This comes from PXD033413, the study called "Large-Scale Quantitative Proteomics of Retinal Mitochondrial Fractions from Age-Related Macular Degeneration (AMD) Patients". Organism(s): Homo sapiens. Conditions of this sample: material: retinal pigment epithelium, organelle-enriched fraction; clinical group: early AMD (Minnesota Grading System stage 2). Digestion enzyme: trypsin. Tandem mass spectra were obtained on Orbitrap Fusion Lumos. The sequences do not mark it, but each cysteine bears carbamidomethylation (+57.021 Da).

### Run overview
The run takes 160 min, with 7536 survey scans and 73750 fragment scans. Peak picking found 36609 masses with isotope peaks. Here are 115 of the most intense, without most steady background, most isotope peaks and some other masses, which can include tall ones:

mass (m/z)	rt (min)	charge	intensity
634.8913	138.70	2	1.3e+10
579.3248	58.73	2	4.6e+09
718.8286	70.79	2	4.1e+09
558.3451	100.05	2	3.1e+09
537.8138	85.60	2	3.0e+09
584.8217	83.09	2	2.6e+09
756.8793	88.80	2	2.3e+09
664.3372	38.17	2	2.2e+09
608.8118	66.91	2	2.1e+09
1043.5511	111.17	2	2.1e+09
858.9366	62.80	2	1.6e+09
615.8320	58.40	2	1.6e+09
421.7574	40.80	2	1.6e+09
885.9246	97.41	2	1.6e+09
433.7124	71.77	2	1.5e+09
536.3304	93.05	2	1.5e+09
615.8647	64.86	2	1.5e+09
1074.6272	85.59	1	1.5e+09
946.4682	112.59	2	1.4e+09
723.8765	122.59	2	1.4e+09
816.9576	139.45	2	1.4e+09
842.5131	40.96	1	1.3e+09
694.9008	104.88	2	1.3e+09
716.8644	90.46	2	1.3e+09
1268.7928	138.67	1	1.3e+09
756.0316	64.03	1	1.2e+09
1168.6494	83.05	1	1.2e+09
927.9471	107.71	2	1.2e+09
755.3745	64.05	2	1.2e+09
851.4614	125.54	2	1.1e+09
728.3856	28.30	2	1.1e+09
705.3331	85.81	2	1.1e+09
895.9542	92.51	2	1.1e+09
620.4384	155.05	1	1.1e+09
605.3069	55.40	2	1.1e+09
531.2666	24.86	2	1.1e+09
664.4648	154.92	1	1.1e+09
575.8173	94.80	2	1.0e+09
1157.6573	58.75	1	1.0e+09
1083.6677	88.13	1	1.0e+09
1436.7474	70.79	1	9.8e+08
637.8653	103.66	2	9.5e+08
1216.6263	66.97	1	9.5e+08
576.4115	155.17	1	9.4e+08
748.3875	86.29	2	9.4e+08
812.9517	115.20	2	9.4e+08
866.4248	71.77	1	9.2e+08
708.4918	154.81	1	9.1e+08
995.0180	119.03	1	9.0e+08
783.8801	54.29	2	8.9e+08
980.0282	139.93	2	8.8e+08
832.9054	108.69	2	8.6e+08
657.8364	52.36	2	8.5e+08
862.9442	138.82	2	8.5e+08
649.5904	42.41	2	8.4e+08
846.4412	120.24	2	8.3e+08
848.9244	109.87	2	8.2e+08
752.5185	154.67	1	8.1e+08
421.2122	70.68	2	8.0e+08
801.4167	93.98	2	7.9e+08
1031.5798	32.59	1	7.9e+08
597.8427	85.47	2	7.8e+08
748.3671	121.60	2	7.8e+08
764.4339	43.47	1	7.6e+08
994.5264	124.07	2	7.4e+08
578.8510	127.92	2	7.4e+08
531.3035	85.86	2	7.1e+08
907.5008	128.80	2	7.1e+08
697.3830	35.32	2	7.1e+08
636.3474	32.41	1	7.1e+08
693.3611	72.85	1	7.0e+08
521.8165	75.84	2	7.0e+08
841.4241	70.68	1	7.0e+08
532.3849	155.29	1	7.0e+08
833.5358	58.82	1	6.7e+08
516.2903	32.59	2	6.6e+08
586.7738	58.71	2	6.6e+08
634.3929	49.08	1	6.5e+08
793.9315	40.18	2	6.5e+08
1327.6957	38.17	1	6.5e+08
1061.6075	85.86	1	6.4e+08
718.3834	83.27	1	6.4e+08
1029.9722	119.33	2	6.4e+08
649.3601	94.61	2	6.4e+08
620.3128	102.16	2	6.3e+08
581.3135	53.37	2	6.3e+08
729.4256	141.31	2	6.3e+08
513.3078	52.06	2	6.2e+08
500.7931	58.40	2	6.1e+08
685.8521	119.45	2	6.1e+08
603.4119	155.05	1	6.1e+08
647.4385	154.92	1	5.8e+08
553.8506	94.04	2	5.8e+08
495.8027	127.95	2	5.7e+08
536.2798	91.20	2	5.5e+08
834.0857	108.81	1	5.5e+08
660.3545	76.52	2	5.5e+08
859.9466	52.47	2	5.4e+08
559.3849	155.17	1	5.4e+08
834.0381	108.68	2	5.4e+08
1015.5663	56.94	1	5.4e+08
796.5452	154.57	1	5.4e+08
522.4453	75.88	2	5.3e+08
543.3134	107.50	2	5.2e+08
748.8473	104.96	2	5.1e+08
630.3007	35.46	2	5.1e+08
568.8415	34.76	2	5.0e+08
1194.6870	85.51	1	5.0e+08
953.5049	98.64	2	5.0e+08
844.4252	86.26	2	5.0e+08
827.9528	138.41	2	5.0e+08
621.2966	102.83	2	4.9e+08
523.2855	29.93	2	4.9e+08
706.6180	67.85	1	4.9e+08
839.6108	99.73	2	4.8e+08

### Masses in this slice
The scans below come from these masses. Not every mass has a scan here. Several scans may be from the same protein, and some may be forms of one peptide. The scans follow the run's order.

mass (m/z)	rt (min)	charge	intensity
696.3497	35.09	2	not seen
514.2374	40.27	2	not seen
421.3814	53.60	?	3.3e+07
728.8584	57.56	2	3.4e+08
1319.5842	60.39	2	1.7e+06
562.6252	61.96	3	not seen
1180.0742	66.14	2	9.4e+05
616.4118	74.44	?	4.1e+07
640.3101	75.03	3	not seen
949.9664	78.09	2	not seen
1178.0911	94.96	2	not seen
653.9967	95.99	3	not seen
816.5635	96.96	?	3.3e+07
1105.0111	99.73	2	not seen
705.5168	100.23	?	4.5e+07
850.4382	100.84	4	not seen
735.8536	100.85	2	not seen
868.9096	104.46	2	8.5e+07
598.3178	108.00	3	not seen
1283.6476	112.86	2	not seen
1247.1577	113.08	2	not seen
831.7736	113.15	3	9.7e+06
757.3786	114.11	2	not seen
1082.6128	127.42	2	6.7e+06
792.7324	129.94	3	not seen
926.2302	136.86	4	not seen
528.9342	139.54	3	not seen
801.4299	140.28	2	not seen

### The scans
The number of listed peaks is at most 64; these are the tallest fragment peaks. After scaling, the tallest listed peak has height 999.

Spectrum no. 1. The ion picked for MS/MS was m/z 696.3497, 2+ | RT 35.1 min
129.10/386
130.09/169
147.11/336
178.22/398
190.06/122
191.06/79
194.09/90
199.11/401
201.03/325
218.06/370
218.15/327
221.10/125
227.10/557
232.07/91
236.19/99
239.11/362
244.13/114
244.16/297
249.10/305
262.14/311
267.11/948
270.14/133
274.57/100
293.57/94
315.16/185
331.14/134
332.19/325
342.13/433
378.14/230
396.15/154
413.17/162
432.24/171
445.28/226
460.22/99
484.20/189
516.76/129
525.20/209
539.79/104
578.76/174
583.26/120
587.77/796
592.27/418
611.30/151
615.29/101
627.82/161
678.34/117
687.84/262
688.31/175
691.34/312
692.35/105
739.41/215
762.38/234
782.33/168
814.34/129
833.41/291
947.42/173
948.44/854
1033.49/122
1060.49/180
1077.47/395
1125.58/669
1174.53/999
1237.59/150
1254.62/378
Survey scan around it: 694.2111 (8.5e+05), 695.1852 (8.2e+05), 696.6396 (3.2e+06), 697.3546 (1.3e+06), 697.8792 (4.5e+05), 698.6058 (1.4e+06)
Assigned peaks: {"129.10": "y(1)-H2O", "130.09": "y(1)-NH3", "147.11": "y(1)", "218.15": "y(2)", "239.11": "a(2)", "249.10": "b(2)-H2O", "267.11": "b(2)", "315.16": "y(3)-NH3", "332.19": "y(3)", "378.14": "b(3)-H2O", "396.15": "b(3)", "445.28": "y(4)", "525.20": "b(4)", "578.76": "b(9)-H2O++", "587.77": "b(9)++", "627.82": "y(10)++", "687.84": "precursor-NH3++", "739.41": "y(6)", "782.33": "b(6)-H2O", "947.42": "b(7)", "1060.49": "b(8)", "1125.58": "y(9)", "1174.53": "b(9)", "1237.59": "y(10)-NH3", "1254.62": "y(10)"}
Matches:
- HEEEKFFLNAK, probability 0.99
Source protein: Dolichyl-phosphate beta-glucosyltransferase (ALG5, Q9Y673)
Probable second peptide in the scan: GCPEDAAVCAVDK [z=2] - b(2) 218.06, y(2) 262.14, y(4) 432.24, y(5) 592.27, y(6) 691.34, y(7) 762.38, y(8) 833.41, y(9) 948.44, y(10) 1077.47

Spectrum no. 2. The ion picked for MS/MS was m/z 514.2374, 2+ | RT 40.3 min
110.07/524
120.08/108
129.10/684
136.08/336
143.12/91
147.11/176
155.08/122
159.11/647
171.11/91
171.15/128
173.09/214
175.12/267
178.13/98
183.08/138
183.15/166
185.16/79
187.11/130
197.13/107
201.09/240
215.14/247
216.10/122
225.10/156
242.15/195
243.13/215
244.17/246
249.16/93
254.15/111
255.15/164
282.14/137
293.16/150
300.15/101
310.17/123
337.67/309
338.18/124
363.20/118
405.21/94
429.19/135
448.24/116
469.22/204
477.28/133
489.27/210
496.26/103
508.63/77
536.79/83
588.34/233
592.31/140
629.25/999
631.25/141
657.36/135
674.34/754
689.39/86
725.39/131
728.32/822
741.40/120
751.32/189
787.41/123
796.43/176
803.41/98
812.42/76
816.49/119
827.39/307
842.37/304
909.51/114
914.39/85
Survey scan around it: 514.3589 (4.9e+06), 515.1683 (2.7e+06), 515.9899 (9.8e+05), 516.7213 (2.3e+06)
Assigned peaks: {"136.08": "imm(Y)", "173.09": "a(2)", "175.12": "y(1)", "183.08": "b(2)-H2O", "201.09": "b(2)", "282.14": "b(3)-H2O", "300.15": "b(3)", "338.18": "y(2)", "469.22": "y(3)", "629.25": "y(4)", "728.32": "y(5)", "827.39": "y(6)"}
Matches:
- EAVVCMYR, probability 0.99
Source protein: Retinol dehydrogenase 10 (RDH10, Q8IZV5)

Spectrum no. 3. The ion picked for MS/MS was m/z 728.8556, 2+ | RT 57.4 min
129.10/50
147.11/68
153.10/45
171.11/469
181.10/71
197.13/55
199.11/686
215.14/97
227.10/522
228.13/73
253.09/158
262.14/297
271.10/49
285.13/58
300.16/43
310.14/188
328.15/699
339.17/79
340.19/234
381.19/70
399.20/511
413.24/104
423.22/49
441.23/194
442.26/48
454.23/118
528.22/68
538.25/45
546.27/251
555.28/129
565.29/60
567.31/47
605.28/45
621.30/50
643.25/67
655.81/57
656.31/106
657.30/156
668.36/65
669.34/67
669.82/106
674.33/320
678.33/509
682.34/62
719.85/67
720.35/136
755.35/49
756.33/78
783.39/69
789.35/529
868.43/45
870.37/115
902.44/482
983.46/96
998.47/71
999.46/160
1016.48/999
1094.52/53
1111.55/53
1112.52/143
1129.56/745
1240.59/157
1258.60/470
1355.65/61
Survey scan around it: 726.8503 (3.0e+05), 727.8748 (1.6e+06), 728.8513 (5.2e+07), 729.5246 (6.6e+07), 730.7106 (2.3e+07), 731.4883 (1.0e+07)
Assigned peaks: {"129.10": "y(1)-H2O", "147.11": "y(1)", "171.11": "a(2)", "181.10": "b(2)-H2O", "199.11": "b(2)", "227.10": "int PE", "228.13": "int LN", "253.09": "int HD", "262.14": "y(2)", "285.13": "int FH", "300.16": "a(3)", "310.14": "b(3)-H2O", "328.15": "b(3)", "340.19": "int PEL", "381.19": "y(3)-H2O", "399.20": "y(3)", "413.24": "a(4)", "423.22": "b(4)-H2O", "441.23": "b(4)", "454.23": "int PELN", "528.22": "int DQFH", "538.25": "b(5)-NH3", "546.27": "y(4)", "555.28": "b(5)", "565.29": "y(9)++", "567.31": "int PELNL", "655.81": "b(11)++", "656.31": "y(5)-H2O", "657.30": "y(5)-NH3", "668.36": "b(6)", "669.82": "y(11)-NH3++", "674.33": "y(5)", "678.33": "y(11)++", "682.34": "int PELNLD", "719.85": "precursor-H2O++", "720.35": "precursor-NH3++", "783.39": "b(7)", "789.35": "y(6)", "902.44": "y(7)", "998.47": "y(8)-H2O", "999.46": "y(8)-NH3", "1016.48": "y(8)", "1111.55": "y(9)-H2O", "1129.56": "y(9)", "1240.59": "y(10)-H2O", "1258.60": "y(10)", "1355.65": "y(11)"}
Matches:
- TPELNLDQFHDK, probability 0.99
Source protein: Calnexin (CANX, P27824)

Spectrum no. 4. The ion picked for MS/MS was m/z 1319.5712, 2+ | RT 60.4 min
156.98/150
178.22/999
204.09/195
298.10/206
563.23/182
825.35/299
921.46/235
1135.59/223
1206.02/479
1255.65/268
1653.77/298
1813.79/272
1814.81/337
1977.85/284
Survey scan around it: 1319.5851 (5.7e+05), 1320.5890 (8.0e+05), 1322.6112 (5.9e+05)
Assigned peaks: {"298.10": "int HC", "825.35": "b(6)", "921.46": "y(8)", "1135.59": "y(10)", "1206.02": "y(21)++", "1653.77": "y(16)", "1813.79": "y(17)"}
Matches:
- VQHCHYCGGSGMETINTGPFVMR, probability 0.60
Source protein: DnaJ homolog subfamily A member 3, mitochondrial (DNAJA3, Q96EY1), if the peptide is right

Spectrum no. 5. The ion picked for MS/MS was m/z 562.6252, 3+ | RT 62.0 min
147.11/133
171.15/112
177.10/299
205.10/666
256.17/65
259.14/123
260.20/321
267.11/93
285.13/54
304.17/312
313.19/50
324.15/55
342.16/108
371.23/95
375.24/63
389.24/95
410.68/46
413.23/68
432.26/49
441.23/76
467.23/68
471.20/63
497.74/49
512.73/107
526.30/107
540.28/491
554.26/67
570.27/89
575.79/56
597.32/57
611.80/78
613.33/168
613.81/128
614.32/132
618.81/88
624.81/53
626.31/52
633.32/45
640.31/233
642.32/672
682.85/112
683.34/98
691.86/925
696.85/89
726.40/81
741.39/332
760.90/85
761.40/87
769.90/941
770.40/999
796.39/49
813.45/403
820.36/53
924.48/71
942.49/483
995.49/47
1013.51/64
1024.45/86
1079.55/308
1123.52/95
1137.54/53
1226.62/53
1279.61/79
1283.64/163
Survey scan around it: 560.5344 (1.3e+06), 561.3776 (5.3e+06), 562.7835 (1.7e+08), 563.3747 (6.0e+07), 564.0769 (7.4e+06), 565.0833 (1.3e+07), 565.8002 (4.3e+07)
Assigned peaks: {"147.11": "y(1)", "177.10": "a(2)", "205.10": "b(2)", "256.17": "int GVV", "260.20": "y(2)", "267.11": "int HE", "285.13": "int FH", "304.17": "b(3)", "313.19": "int GVVG", "342.16": "int GFH", "371.23": "y(3)-H2O", "389.24": "y(3)", "441.23": "int VGFH", "467.23": "int HESL", "471.20": "int GFHE", "526.30": "y(4)", "540.28": "y(9)++", "613.33": "y(5)", "613.81": "y(10)++", "614.32": "y(10)++ iso1", "633.32": "y(11)-H2O++", "642.32": "y(11)++", "682.85": "y(12)-H2O++", "683.34": "y(12)-NH3++", "691.86": "y(12)++", "741.39": "y(13)++", "760.90": "y(14)-H2O++", "761.40": "y(14)-H2O++ iso1", "769.90": "y(14)++", "770.40": "y(14)++ iso1", "813.45": "y(7)", "924.48": "y(8)-H2O", "942.49": "y(8)", "1079.55": "y(9)", "1226.62": "y(10)", "1283.64": "y(11)"}
Matches:
- FGVVGFHESLSHELK, probability 0.99
Source protein: Retinol dehydrogenase 10 (RDH10, Q8IZV5)

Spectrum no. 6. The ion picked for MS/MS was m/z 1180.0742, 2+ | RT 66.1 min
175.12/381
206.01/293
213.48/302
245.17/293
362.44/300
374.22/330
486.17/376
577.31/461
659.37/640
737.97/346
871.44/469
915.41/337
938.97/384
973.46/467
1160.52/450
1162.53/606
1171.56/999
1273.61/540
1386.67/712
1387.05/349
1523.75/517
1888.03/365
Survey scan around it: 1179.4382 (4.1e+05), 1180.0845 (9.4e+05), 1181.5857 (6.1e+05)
Assigned peaks: {"175.12": "y(1)", "659.37": "y(5)", "871.44": "y(7)", "915.41": "b(17)++", "973.46": "b(10)", "1160.52": "y(9)", "1171.56": "precursor-NH3++", "1273.61": "y(10)", "1386.67": "y(11)", "1523.75": "y(12)"}
Matches:
- NNAGVVSGHHLLECPDELIER, probability 0.90
Source protein: Retinol dehydrogenase 10 (RDH10, Q8IZV5)

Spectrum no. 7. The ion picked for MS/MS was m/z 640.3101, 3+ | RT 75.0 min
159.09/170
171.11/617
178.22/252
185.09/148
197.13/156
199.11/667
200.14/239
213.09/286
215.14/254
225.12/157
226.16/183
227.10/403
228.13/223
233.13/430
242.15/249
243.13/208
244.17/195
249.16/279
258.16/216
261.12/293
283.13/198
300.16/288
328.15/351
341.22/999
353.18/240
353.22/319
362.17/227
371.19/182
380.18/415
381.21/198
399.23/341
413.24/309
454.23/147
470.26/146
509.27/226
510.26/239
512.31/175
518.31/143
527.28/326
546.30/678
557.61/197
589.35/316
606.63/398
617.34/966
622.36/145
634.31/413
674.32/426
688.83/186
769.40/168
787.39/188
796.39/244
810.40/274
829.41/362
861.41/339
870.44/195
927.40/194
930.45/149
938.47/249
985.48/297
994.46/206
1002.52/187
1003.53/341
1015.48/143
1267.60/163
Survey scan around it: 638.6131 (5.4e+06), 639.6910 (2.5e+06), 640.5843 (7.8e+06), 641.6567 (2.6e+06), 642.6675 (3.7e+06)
Compared with scan 3, this peptide measures about 462.21 Da heavier. Shared peaks include scan 3's b(2) and b(3). Moved by the same mass, divided by the ion's charge: that scan's y(3) to 861.41 (y(7) here), y(9)++ to 796.39 (y(13)++ here).
Assigned peaks: {"171.11": "a(2)", "199.11": "b(2)", "300.16": "a(3)", "328.15": "b(3)", "341.22": "int LNL", "362.17": "y(3)-H2O", "380.18": "y(3)", "454.23": "int PELN", "470.26": "int ELNL", "606.63": "y(15)+++", "634.31": "precursor-H2O+++", "674.32": "y(11)-NH3++", "787.39": "y(13)-H2O++", "796.39": "y(13)++", "861.41": "y(7)"}
Matches:
- TPELNLDQFHDKTPYT, probability 0.65
Source protein: Calnexin (CANX, P27824), if the peptide is right

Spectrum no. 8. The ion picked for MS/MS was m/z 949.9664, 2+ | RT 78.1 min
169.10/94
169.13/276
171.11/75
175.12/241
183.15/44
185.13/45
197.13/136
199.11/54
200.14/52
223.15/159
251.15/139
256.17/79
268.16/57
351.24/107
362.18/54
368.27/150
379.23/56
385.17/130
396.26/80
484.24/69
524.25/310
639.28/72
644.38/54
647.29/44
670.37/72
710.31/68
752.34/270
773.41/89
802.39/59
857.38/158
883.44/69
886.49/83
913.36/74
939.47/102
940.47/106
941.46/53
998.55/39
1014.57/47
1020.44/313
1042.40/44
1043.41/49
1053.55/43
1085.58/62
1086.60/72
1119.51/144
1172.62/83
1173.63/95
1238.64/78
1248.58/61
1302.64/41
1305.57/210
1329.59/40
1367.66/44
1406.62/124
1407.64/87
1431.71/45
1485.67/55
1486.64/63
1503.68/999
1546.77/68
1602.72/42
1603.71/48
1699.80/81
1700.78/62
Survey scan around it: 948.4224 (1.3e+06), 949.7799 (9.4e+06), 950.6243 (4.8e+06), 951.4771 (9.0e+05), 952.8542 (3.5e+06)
Assigned peaks: {"169.10": "int AP", "169.13": "int PV-CO", "171.11": "int PT-CO", "175.12": "y(1)", "197.13": "int PV", "199.11": "int PT", "200.14": "b(2)", "268.16": "int APV", "368.27": "a(4)", "379.23": "b(4)-NH3", "385.17": "int PTGE", "396.26": "b(4)", "484.24": "int PTGEV", "524.25": "y(4)", "639.28": "y(5)", "710.31": "y(6)", "752.34": "y(13)++", "857.38": "y(7)", "941.46": "precursor-NH3++", "1020.44": "y(8)", "1119.51": "y(9)", "1305.57": "y(11)", "1406.62": "y(12)", "1485.67": "y(13)-H2O", "1486.64": "y(13)-NH3", "1503.68": "y(13)", "1699.80": "y(15)"}
Matches:
- KAPVPTGEVYFADSFDR, probability 0.99
Source protein: Calnexin (CANX, P27824)

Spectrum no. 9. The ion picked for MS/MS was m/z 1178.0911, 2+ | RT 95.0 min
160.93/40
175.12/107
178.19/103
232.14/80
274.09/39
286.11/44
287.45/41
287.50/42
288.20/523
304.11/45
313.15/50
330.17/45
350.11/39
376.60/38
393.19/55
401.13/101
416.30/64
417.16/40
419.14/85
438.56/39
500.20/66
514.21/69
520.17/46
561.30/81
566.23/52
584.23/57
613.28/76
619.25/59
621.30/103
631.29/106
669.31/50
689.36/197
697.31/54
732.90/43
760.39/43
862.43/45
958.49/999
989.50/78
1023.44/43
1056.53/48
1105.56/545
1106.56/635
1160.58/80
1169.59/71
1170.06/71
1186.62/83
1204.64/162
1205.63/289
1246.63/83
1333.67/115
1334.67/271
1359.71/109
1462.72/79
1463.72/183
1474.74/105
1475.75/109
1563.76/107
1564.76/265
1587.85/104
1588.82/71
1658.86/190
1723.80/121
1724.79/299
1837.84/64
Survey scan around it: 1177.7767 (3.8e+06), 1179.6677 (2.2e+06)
Assigned peaks: {"175.12": "y(1)", "416.30": "y(3)", "584.23": "b(7)", "669.31": "a(8)", "697.31": "b(8)", "989.50": "y(8)", "1246.63": "y(11)", "1359.71": "y(12)", "1462.72": "b(16)-H2O", "1474.74": "y(13)", "1475.75": "y(13) iso1", "1658.86": "y(15)"}
Matches:
- GGEDGPAIAIDLSGINETNDLKR, probability 0.90
Source protein: Plastin-1 (PLS1, Q14651)
Probable second peptide in the scan: VDSDTLCTEEVFPTAGAGTDLR [z=2] - y(2) 288.20, b(4) 417.16, y(5) 561.30, b(6) 631.29, y(7) 689.36, y(8) 760.39, y(10) 958.49, y(11) 1105.56, y(13) 1333.67, y(15) 1563.76

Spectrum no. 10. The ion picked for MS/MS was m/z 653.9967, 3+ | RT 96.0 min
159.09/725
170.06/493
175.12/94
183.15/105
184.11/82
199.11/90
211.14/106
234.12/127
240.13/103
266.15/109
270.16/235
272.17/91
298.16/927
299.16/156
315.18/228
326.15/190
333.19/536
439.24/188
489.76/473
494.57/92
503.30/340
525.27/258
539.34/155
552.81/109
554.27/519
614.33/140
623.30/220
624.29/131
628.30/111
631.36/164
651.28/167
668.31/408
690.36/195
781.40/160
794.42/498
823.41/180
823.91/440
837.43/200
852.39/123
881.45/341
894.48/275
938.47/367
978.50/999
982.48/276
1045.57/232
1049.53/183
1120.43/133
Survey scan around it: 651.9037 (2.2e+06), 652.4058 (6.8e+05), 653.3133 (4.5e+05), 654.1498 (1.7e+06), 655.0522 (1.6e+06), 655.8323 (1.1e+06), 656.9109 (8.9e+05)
Assigned peaks: {"159.09": "imm(W)", "298.16": "b(2)-NH3", "315.18": "b(2)", "326.15": "int PPM", "333.19": "y(2)", "489.76": "y(8)++", "503.30": "y(4)", "554.27": "int PPMID", "614.33": "y(5)-NH3", "623.30": "b(5)-NH3", "631.36": "y(5)", "668.31": "int PPMIDN", "794.42": "y(6)", "823.41": "y(14)++", "881.45": "y(7)", "978.50": "y(8)", "982.48": "b(8)"}
Matches:
- WKPPMIDNPSYQGIWK, probability 0.90
Source protein: Calnexin (CANX, P27824)

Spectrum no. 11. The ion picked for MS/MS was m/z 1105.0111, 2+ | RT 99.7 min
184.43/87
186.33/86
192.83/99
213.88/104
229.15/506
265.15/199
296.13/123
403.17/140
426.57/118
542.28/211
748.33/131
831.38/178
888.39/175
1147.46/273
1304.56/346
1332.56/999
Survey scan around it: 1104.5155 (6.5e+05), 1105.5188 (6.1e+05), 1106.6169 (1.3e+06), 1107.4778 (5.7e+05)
Assigned peaks: {"265.15": "y(2)", "403.17": "b(3)", "831.38": "b(9)", "888.39": "b(10)", "1304.56": "a(15)", "1332.56": "b(15)"}
Matches:
- RMDGGSGGLGSGDNAPTTEALFV, probability 0.60
Source protein: Mitochondrial carrier homolog 1 (MTCH1, Q9NZJ7), if the peptide is right

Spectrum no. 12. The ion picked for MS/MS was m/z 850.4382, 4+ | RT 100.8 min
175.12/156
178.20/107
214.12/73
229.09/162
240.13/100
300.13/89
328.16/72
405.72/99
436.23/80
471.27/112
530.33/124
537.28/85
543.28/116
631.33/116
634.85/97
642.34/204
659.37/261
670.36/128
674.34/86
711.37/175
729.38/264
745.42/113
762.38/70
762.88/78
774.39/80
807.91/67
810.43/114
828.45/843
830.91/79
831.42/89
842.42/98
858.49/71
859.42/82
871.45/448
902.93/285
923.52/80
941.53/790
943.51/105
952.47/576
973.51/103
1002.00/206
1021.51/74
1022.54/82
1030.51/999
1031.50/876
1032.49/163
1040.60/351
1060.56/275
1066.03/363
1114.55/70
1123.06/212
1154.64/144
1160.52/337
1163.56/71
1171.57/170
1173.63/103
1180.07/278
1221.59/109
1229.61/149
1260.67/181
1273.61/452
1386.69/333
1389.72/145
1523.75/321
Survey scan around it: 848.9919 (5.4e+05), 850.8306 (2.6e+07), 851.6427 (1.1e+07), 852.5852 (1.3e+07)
Relative to scan 6, the neutral mass is about 1039.59 Da heavier. The peaks in common include scan 6's y(1), y(5), y(7), y(9), y(10), y(11) and y(12).
Assigned peaks: {"175.12": "y(1)", "214.12": "int VN", "229.09": "int NN", "240.13": "b(2)-H2O", "300.13": "int NNA", "328.16": "int VNN", "405.72": "b(8)-H2O++", "436.23": "y(7)++", "471.27": "b(9)++", "530.33": "y(4)", "543.28": "b(5)", "634.85": "b(12)++", "642.34": "b(6)", "659.37": "y(5)", "670.36": "b(13)++", "711.37": "b(7)-H2O", "729.38": "b(7)", "762.38": "y(12)++", "762.88": "y(12)++ iso1", "774.39": "y(6)", "810.43": "b(8)-H2O", "828.45": "b(8)", "830.91": "y(13)++", "831.42": "y(13)++ iso1", "859.42": "y(14)++", "871.45": "y(7)", "902.93": "y(15)++", "923.52": "b(9)-H2O", "941.53": "b(9)", "952.47": "y(16)++", "1002.00": "y(17)++", "1021.51": "y(18)-H2O++", "1030.51": "y(18)++", "1040.60": "b(10)", "1066.03": "y(19)++", "1114.55": "y(20)-NH3++", "1123.06": "y(20)++", "1154.64": "b(11)", "1160.52": "y(9)", "1171.57": "y(21)-NH3++", "1180.07": "y(21)++", "1229.61": "y(22)++", "1273.61": "y(10)", "1386.69": "y(11)", "1523.75": "y(12)"}
Matches:
- KEVGEVSVLVNNAGVVSGHHLLECPDELIER, probability 0.99
Source protein: Retinol dehydrogenase 10 (RDH10, Q8IZV5)
Probable second peptide in the scan: SPQESLSDLGAIESLR [z=2] - y(7) 745.42, y(10) 1060.56, y(12) 1260.67, y(13) 1389.72

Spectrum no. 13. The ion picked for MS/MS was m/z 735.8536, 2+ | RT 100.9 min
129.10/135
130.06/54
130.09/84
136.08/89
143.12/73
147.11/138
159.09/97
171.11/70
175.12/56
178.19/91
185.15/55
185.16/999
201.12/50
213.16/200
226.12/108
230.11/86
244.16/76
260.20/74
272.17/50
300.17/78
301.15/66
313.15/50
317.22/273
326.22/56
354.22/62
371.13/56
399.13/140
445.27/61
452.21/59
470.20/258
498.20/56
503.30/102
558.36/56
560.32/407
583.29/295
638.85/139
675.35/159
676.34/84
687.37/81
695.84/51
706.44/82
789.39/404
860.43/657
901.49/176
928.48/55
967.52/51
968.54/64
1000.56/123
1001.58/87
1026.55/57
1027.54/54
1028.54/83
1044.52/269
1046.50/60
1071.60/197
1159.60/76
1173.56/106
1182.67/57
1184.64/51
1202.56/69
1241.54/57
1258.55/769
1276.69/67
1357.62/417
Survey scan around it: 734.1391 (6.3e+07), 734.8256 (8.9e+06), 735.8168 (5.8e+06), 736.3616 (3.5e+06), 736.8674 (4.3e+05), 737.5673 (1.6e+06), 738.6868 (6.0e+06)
Assigned peaks: {"129.10": "y(1)-H2O", "130.09": "y(1)-NH3", "143.12": "int GL-CO", "147.11": "y(1)", "159.09": "imm(W)", "171.11": "int GL", "185.16": "a(2)", "213.16": "b(2)", "260.20": "y(2)", "317.22": "y(3)", "399.13": "int D[Dehydrated]DW", "503.30": "y(4)", "560.32": "y(5)", "675.35": "y(6)", "789.39": "y(7)", "860.43": "y(8)", "1046.50": "y(9)", "1258.55": "y(11)", "1357.62": "y(12)"}
Matches:
- IVD[Dehydrated]DWANDGWGLK, probability 0.45
- IVDD[Dehydrated]WANDGWGLK, probability 0.45
Source protein: Calnexin (CANX, P27824)

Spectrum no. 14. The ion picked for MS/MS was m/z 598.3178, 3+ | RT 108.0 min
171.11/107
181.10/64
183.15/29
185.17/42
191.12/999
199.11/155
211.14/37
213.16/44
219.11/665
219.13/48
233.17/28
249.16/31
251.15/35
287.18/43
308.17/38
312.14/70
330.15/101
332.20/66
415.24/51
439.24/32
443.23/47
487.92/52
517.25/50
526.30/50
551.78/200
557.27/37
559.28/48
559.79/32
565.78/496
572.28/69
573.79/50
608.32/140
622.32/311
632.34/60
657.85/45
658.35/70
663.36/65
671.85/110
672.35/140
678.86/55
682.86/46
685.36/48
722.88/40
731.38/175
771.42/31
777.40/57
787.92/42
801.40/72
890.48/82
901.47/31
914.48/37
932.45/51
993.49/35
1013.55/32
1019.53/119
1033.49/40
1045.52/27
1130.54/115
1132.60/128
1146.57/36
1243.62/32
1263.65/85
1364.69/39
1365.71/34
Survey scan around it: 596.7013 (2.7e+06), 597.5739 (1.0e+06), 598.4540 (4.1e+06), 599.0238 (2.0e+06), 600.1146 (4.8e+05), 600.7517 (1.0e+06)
Assigned peaks: {"171.11": "int PT-CO", "181.10": "int PT-H2O", "183.15": "int LP-CO", "185.17": "int IV-CO", "191.12": "a(2)", "199.11": "int PT", "211.14": "int LP", "213.16": "int IV", "219.11": "b(2)", "219.13": "y(2)", "251.15": "int HI", "308.17": "int GHI", "312.14": "int PTM-H2O", "330.15": "int PTM", "332.20": "b(3)", "443.23": "int LPTM", "487.92": "y(13)+++", "526.30": "y(5)", "572.28": "int PTMLE", "632.34": "y(11)++", "663.36": "y(6)", "682.86": "y(12)++", "685.36": "int PTMLEI", "722.88": "y(13)-NH3++", "731.38": "b(13)++", "777.40": "y(7)", "787.92": "b(14)++", "890.48": "y(8)", "1019.53": "y(9)", "1132.60": "y(10)", "1263.65": "y(11)", "1364.69": "y(12)"}
Matches:
- AFLPTMLEINHGHIVT, probability 0.99
Source protein: Retinol dehydrogenase 10 (RDH10, Q8IZV5)

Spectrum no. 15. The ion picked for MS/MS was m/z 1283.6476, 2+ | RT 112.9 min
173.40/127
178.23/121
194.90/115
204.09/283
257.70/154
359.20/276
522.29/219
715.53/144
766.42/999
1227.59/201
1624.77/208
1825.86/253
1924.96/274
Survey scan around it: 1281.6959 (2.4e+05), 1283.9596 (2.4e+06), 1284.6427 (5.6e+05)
Assigned peaks: {"359.20": "y(3)", "766.42": "y(7)", "1227.59": "y(11)", "1825.86": "y(17)", "1924.96": "y(18)"}
Matches:
- LVDQSVVNSGNLLNDMTPPVNPSR, probability 0.60
Source protein: Calnexin (CANX, P27824), if the peptide is right

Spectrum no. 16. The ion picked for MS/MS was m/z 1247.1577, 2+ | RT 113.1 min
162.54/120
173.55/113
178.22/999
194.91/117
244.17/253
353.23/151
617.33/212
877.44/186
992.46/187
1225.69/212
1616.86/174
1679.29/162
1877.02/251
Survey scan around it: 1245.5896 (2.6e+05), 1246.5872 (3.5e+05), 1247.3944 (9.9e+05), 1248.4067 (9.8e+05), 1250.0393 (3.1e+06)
Assigned peaks: {"244.17": "y(2)", "617.33": "b(5)", "877.44": "b(7)", "1225.69": "y(12)", "1616.86": "y(15)", "1877.02": "y(17)"}
Matches:
- LPDYKPYPMYPATTSLVNVVPK, probability 0.60
Source protein: Cyclin-dependent kinase 5 (CDK5, Q00535), if the peptide is right

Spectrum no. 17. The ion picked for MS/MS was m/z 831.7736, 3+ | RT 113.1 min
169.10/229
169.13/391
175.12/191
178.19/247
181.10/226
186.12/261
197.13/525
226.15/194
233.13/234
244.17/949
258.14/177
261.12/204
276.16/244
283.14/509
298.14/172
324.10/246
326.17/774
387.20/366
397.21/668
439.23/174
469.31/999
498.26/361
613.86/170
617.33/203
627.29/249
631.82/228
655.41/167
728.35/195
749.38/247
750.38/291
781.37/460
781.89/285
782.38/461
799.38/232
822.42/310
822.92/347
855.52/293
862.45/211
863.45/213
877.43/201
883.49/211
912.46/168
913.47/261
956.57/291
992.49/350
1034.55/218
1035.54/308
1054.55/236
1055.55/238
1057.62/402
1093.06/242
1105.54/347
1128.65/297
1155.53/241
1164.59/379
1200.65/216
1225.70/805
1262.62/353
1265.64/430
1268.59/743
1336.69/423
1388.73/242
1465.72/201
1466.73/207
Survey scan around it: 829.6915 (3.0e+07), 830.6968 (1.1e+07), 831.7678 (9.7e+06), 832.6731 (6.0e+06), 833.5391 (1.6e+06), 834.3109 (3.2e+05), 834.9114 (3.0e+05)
Assigned peaks: {"226.15": "y(2)-H2O", "244.17": "y(2)", "326.17": "b(3)", "439.23": "b(7)++", "617.33": "b(5)", "655.41": "y(6)", "855.52": "y(8)", "877.43": "b(7)", "956.57": "y(9)", "1057.62": "y(10)", "1105.54": "b(9)", "1128.65": "y(11)", "1225.70": "y(12)", "1268.59": "b(10)"}
Matches:
- LPDYKPYPMYPATTSLVNVVPK, probability 0.99
Source protein: Cyclin-dependent kinase 5 (CDK5, Q00535)

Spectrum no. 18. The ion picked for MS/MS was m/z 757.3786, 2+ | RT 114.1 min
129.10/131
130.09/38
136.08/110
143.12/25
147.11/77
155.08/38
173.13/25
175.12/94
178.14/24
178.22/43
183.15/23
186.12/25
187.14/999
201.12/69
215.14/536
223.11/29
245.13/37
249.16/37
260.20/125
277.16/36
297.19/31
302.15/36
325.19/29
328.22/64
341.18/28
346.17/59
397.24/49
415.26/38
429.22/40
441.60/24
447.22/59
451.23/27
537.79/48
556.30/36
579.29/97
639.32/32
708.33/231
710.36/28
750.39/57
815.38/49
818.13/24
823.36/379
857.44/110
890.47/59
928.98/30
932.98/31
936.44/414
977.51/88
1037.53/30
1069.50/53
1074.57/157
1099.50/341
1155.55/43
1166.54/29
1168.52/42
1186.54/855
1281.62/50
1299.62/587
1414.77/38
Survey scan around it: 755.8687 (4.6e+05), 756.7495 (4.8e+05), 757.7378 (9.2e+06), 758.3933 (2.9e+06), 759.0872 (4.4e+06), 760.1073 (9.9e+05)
Assigned peaks: {"136.08": "imm(Y)", "173.13": "int IS-CO", "175.12": "y(1)", "187.14": "a(2)", "201.12": "int IS", "215.14": "b(2)", "249.16": "int YI-CO", "277.16": "int YI", "328.22": "b(3)", "397.24": "b(4)-H2O", "415.26": "b(4)", "451.23": "y(3)", "579.29": "y(4)", "708.33": "y(5)", "823.36": "y(6)", "936.44": "y(7)", "1099.50": "y(8)", "1168.52": "y(9)-H2O", "1186.54": "y(9)", "1281.62": "y(10)-H2O", "1299.62": "y(10)"}
Matches:
- TIISYIDEQFER, probability 0.99
Source protein: Septin-2 (SEPTIN2, Q15019)

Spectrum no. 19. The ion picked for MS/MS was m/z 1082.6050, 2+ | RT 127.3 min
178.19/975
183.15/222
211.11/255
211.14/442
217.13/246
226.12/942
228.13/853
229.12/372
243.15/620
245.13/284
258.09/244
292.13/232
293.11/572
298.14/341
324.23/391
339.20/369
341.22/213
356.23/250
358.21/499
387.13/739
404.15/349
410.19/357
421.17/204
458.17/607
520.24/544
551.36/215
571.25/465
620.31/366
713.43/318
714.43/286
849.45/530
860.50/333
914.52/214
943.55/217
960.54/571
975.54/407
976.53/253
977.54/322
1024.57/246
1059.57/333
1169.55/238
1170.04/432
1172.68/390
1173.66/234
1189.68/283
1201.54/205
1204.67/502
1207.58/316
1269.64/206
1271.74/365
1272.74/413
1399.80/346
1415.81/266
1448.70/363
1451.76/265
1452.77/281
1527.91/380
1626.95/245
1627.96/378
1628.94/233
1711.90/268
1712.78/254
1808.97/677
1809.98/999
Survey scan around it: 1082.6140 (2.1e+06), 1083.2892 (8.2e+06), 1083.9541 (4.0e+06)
Assigned peaks: {"211.11": "b(2)-NH3", "228.13": "b(2)", "229.12": "y(2)-H2O", "324.23": "int PLI", "339.20": "b(3)-NH3", "341.22": "int IVQ", "356.23": "b(3)", "358.21": "int PFL", "410.19": "y(3)", "421.17": "int QYE", "520.24": "y(4)-H2O", "620.31": "int PFLFD", "713.43": "b(6)", "860.50": "b(7)", "960.54": "y(8)", "975.54": "b(8)", "1059.57": "b(9)-NH3", "1172.68": "y(10)-NH3", "1189.68": "y(10)", "1204.67": "b(10)", "1451.76": "y(12)", "1452.77": "y(12) iso1", "1527.91": "b(13)", "1626.95": "b(14)", "1627.96": "b(14) iso1", "1711.90": "y(14)", "1808.97": "y(15)", "1809.98": "y(15) iso1"}
Matches:
- LNKPFLFDTKPLIVQYEV, probability 0.99
Source protein: Calnexin (CANX, P27824)

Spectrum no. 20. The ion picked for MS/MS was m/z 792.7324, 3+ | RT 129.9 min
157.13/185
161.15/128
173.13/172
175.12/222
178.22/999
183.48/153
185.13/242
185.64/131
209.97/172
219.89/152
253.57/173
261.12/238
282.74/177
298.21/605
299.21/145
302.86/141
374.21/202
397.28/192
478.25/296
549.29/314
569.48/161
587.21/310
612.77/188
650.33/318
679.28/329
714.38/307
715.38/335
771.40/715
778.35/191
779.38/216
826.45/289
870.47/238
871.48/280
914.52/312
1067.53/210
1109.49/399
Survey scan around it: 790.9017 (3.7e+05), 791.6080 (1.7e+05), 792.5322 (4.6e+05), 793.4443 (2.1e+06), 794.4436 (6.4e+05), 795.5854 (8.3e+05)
Assigned peaks: {"157.13": "a(2)", "175.12": "y(1)", "185.13": "b(2)", "298.21": "b(3)", "397.28": "b(4)", "478.25": "y(4)", "549.29": "y(5)", "650.33": "y(6)", "771.40": "precursor-CH4SO+++", "779.38": "y(7)", "1109.49": "y(10)"}
Matches:
- ALLVLWDINTQSNEETAGM[Oxidation]VR, probability 0.90
Source protein: Retinol dehydrogenase 10 (RDH10, Q8IZV5)

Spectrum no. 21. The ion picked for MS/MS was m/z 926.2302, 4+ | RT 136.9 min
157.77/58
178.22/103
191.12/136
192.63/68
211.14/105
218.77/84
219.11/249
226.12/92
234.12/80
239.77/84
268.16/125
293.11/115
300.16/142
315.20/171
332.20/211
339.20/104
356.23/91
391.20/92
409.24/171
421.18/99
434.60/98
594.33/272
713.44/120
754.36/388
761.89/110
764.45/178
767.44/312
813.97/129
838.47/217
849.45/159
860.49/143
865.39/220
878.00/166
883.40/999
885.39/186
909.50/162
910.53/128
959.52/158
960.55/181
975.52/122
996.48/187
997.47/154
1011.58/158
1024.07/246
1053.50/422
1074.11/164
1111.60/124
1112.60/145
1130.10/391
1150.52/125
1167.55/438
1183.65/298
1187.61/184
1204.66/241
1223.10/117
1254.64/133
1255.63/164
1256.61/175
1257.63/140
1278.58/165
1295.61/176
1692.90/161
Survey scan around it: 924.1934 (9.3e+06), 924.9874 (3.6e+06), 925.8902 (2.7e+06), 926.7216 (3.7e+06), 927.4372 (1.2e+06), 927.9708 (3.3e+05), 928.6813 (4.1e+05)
Compared with scan 19, the neutral mass is about 1537.70 Da heavier. Shared peaks include that scan's b(3), b(6), b(7), b(8) and b(10).
Assigned peaks: {"211.14": "int PL", "293.11": "int YE", "300.16": "int GIE", "339.20": "b(3)-NH3", "356.23": "b(3)", "391.20": "int VQY", "409.24": "y(3)", "594.33": "y(6)", "713.44": "b(6)", "754.36": "y(7)", "764.45": "b(13)++", "813.97": "b(14)++", "860.49": "b(7)", "865.39": "y(8)-H2O", "878.00": "b(15)++", "883.40": "y(8)", "975.52": "b(8)", "996.48": "y(9)", "1024.07": "b(17)++", "1053.50": "y(10)", "1150.52": "y(11)-NH3", "1167.55": "y(11)", "1204.66": "b(10)", "1278.58": "y(12)-NH3", "1295.61": "y(12)"}
Matches:
- LNKPFLFDTKPLIVQYEVNFQNGIECGGAYVK, probability 0.99
Source protein: Calnexin (CANX, P27824)

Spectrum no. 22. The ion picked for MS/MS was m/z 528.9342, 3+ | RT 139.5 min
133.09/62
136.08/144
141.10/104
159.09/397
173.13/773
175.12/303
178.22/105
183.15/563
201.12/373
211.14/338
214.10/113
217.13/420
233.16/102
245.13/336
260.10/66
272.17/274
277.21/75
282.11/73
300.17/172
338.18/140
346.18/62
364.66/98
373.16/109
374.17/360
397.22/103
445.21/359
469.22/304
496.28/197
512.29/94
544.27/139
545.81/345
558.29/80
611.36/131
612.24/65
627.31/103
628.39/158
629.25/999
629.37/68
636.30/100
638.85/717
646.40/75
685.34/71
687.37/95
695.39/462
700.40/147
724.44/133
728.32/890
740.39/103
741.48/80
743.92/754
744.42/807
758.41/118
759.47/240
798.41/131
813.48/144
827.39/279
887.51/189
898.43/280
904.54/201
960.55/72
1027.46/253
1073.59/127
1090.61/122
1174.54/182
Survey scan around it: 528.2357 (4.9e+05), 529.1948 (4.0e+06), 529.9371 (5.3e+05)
Against scan 2, the neutral mass is about 557.32 Da heavier. The peaks in common include scan 2's y(1), y(2), y(3), y(4), y(5) and y(6). Shifted by that mass: that scan's b(2) to 758.41 (b(7) here).
Assigned peaks: {"136.08": "imm(Y)", "173.13": "a(2)", "175.12": "y(1)", "201.12": "b(2)", "338.18": "y(2)", "364.66": "y(5)++", "374.17": "int PFE", "445.21": "int PFEA", "469.22": "y(3)", "544.27": "int PFEAV", "629.25": "y(4)", "636.30": "y(10)++", "687.37": "b(6)", "728.32": "y(5)", "740.39": "b(7)-H2O", "758.41": "b(7)", "827.39": "y(6)", "898.43": "y(7)", "1027.46": "y(8)", "1174.54": "y(9)"}
Matches:
- SILPFEAVVCMYR, probability 0.99
Source protein: Retinol dehydrogenase 10 (RDH10, Q8IZV5)

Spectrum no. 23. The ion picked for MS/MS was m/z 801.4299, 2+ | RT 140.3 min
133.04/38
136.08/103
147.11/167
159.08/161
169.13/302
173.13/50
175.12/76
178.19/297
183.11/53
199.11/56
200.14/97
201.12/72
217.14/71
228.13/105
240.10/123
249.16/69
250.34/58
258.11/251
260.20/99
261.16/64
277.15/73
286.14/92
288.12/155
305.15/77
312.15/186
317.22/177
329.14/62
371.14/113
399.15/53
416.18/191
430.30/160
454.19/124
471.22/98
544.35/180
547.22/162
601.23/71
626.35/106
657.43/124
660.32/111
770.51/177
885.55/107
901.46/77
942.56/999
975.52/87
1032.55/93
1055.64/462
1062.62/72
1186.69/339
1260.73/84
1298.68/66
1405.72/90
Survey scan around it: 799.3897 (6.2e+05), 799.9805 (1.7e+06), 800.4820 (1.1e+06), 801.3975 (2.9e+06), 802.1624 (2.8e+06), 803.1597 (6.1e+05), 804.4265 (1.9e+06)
Assigned peaks: {"147.11": "y(1)", "159.08": "b(2)", "200.14": "int IN-CO", "228.13": "int IN", "240.10": "int EQ-H2O", "258.11": "int EQ", "260.20": "y(2)", "286.14": "int IGD", "288.12": "b(3)", "317.22": "y(3)", "399.15": "b(4)-NH3", "416.18": "b(4)", "430.30": "y(4)", "544.35": "y(5)", "547.22": "b(5)", "657.43": "y(6)", "770.51": "y(7)", "885.55": "y(8)", "942.56": "y(9)", "1055.64": "y(10)", "1186.69": "y(11)"}
Matches:
- SAEQMIGDIINLGLK, probability 0.99
Source protein: Synemin (SYNM, O15061)

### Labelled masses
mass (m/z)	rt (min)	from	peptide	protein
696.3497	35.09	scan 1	HEEEKFFLNAK	ALG5
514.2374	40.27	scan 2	EAVVCMYR	RDH10
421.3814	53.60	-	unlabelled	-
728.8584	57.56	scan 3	TPELNLDQFHDK	CANX
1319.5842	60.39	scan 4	VQHCHYCGGSGMETINTGPFVMR (uncertain)	DNAJA3, if the peptide is right
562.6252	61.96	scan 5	FGVVGFHESLSHELK	RDH10
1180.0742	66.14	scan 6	NNAGVVSGHHLLECPDELIER	RDH10
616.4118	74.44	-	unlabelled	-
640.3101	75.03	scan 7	TPELNLDQFHDKTPYT (uncertain)	CANX, if the peptide is right
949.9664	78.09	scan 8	KAPVPTGEVYFADSFDR	CANX
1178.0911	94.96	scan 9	GGEDGPAIAIDLSGINETNDLKR	PLS1
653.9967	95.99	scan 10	WKPPMIDNPSYQGIWK	CANX
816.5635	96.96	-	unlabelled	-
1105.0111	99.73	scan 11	RMDGGSGGLGSGDNAPTTEALFV (uncertain)	MTCH1, if the peptide is right
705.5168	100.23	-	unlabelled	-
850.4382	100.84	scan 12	KEVGEVSVLVNNAGVVSGHHLLECPDELIER	RDH10
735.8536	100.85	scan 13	IVD[Dehydrated]DWANDGWGLK (site uncertain)	CANX
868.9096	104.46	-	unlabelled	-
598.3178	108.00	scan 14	AFLPTMLEINHGHIVT	RDH10
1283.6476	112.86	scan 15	LVDQSVVNSGNLLNDMTPPVNPSR (uncertain)	CANX, if the peptide is right
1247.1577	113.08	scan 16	LPDYKPYPMYPATTSLVNVVPK (uncertain)	CDK5, if the peptide is right
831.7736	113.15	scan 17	LPDYKPYPMYPATTSLVNVVPK	CDK5
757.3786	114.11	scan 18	TIISYIDEQFER	SEPTIN2
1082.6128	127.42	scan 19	LNKPFLFDTKPLIVQYEV	CANX
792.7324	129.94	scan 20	ALLVLWDINTQSNEETAGM[Oxidation]VR	RDH10
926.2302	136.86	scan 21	LNKPFLFDTKPLIVQYEVNFQNGIECGGAYVK	CANX
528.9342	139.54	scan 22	SILPFEAVVCMYR	RDH10
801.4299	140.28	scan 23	SAEQMIGDIINLGLK	SYNM

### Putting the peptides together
- Scans 2, 5, 6, 12, 14, 20 and 22: 7 peptides of Retinol dehydrogenase 10 (RDH10, Q8IZV5). These scans cover residues 61-81, 134-164, 179-194, 215-229 and 301-313 of its 341 residues.
- Scans 3, 8, 10, 13, 19 and 21: 6 peptides of Calnexin (CANX, P27824). These scans cover residues 61-77, 135-166, 171-182, 383-398 and 446-458 of its 592 residues. Scans 7 and 15 may belong here too.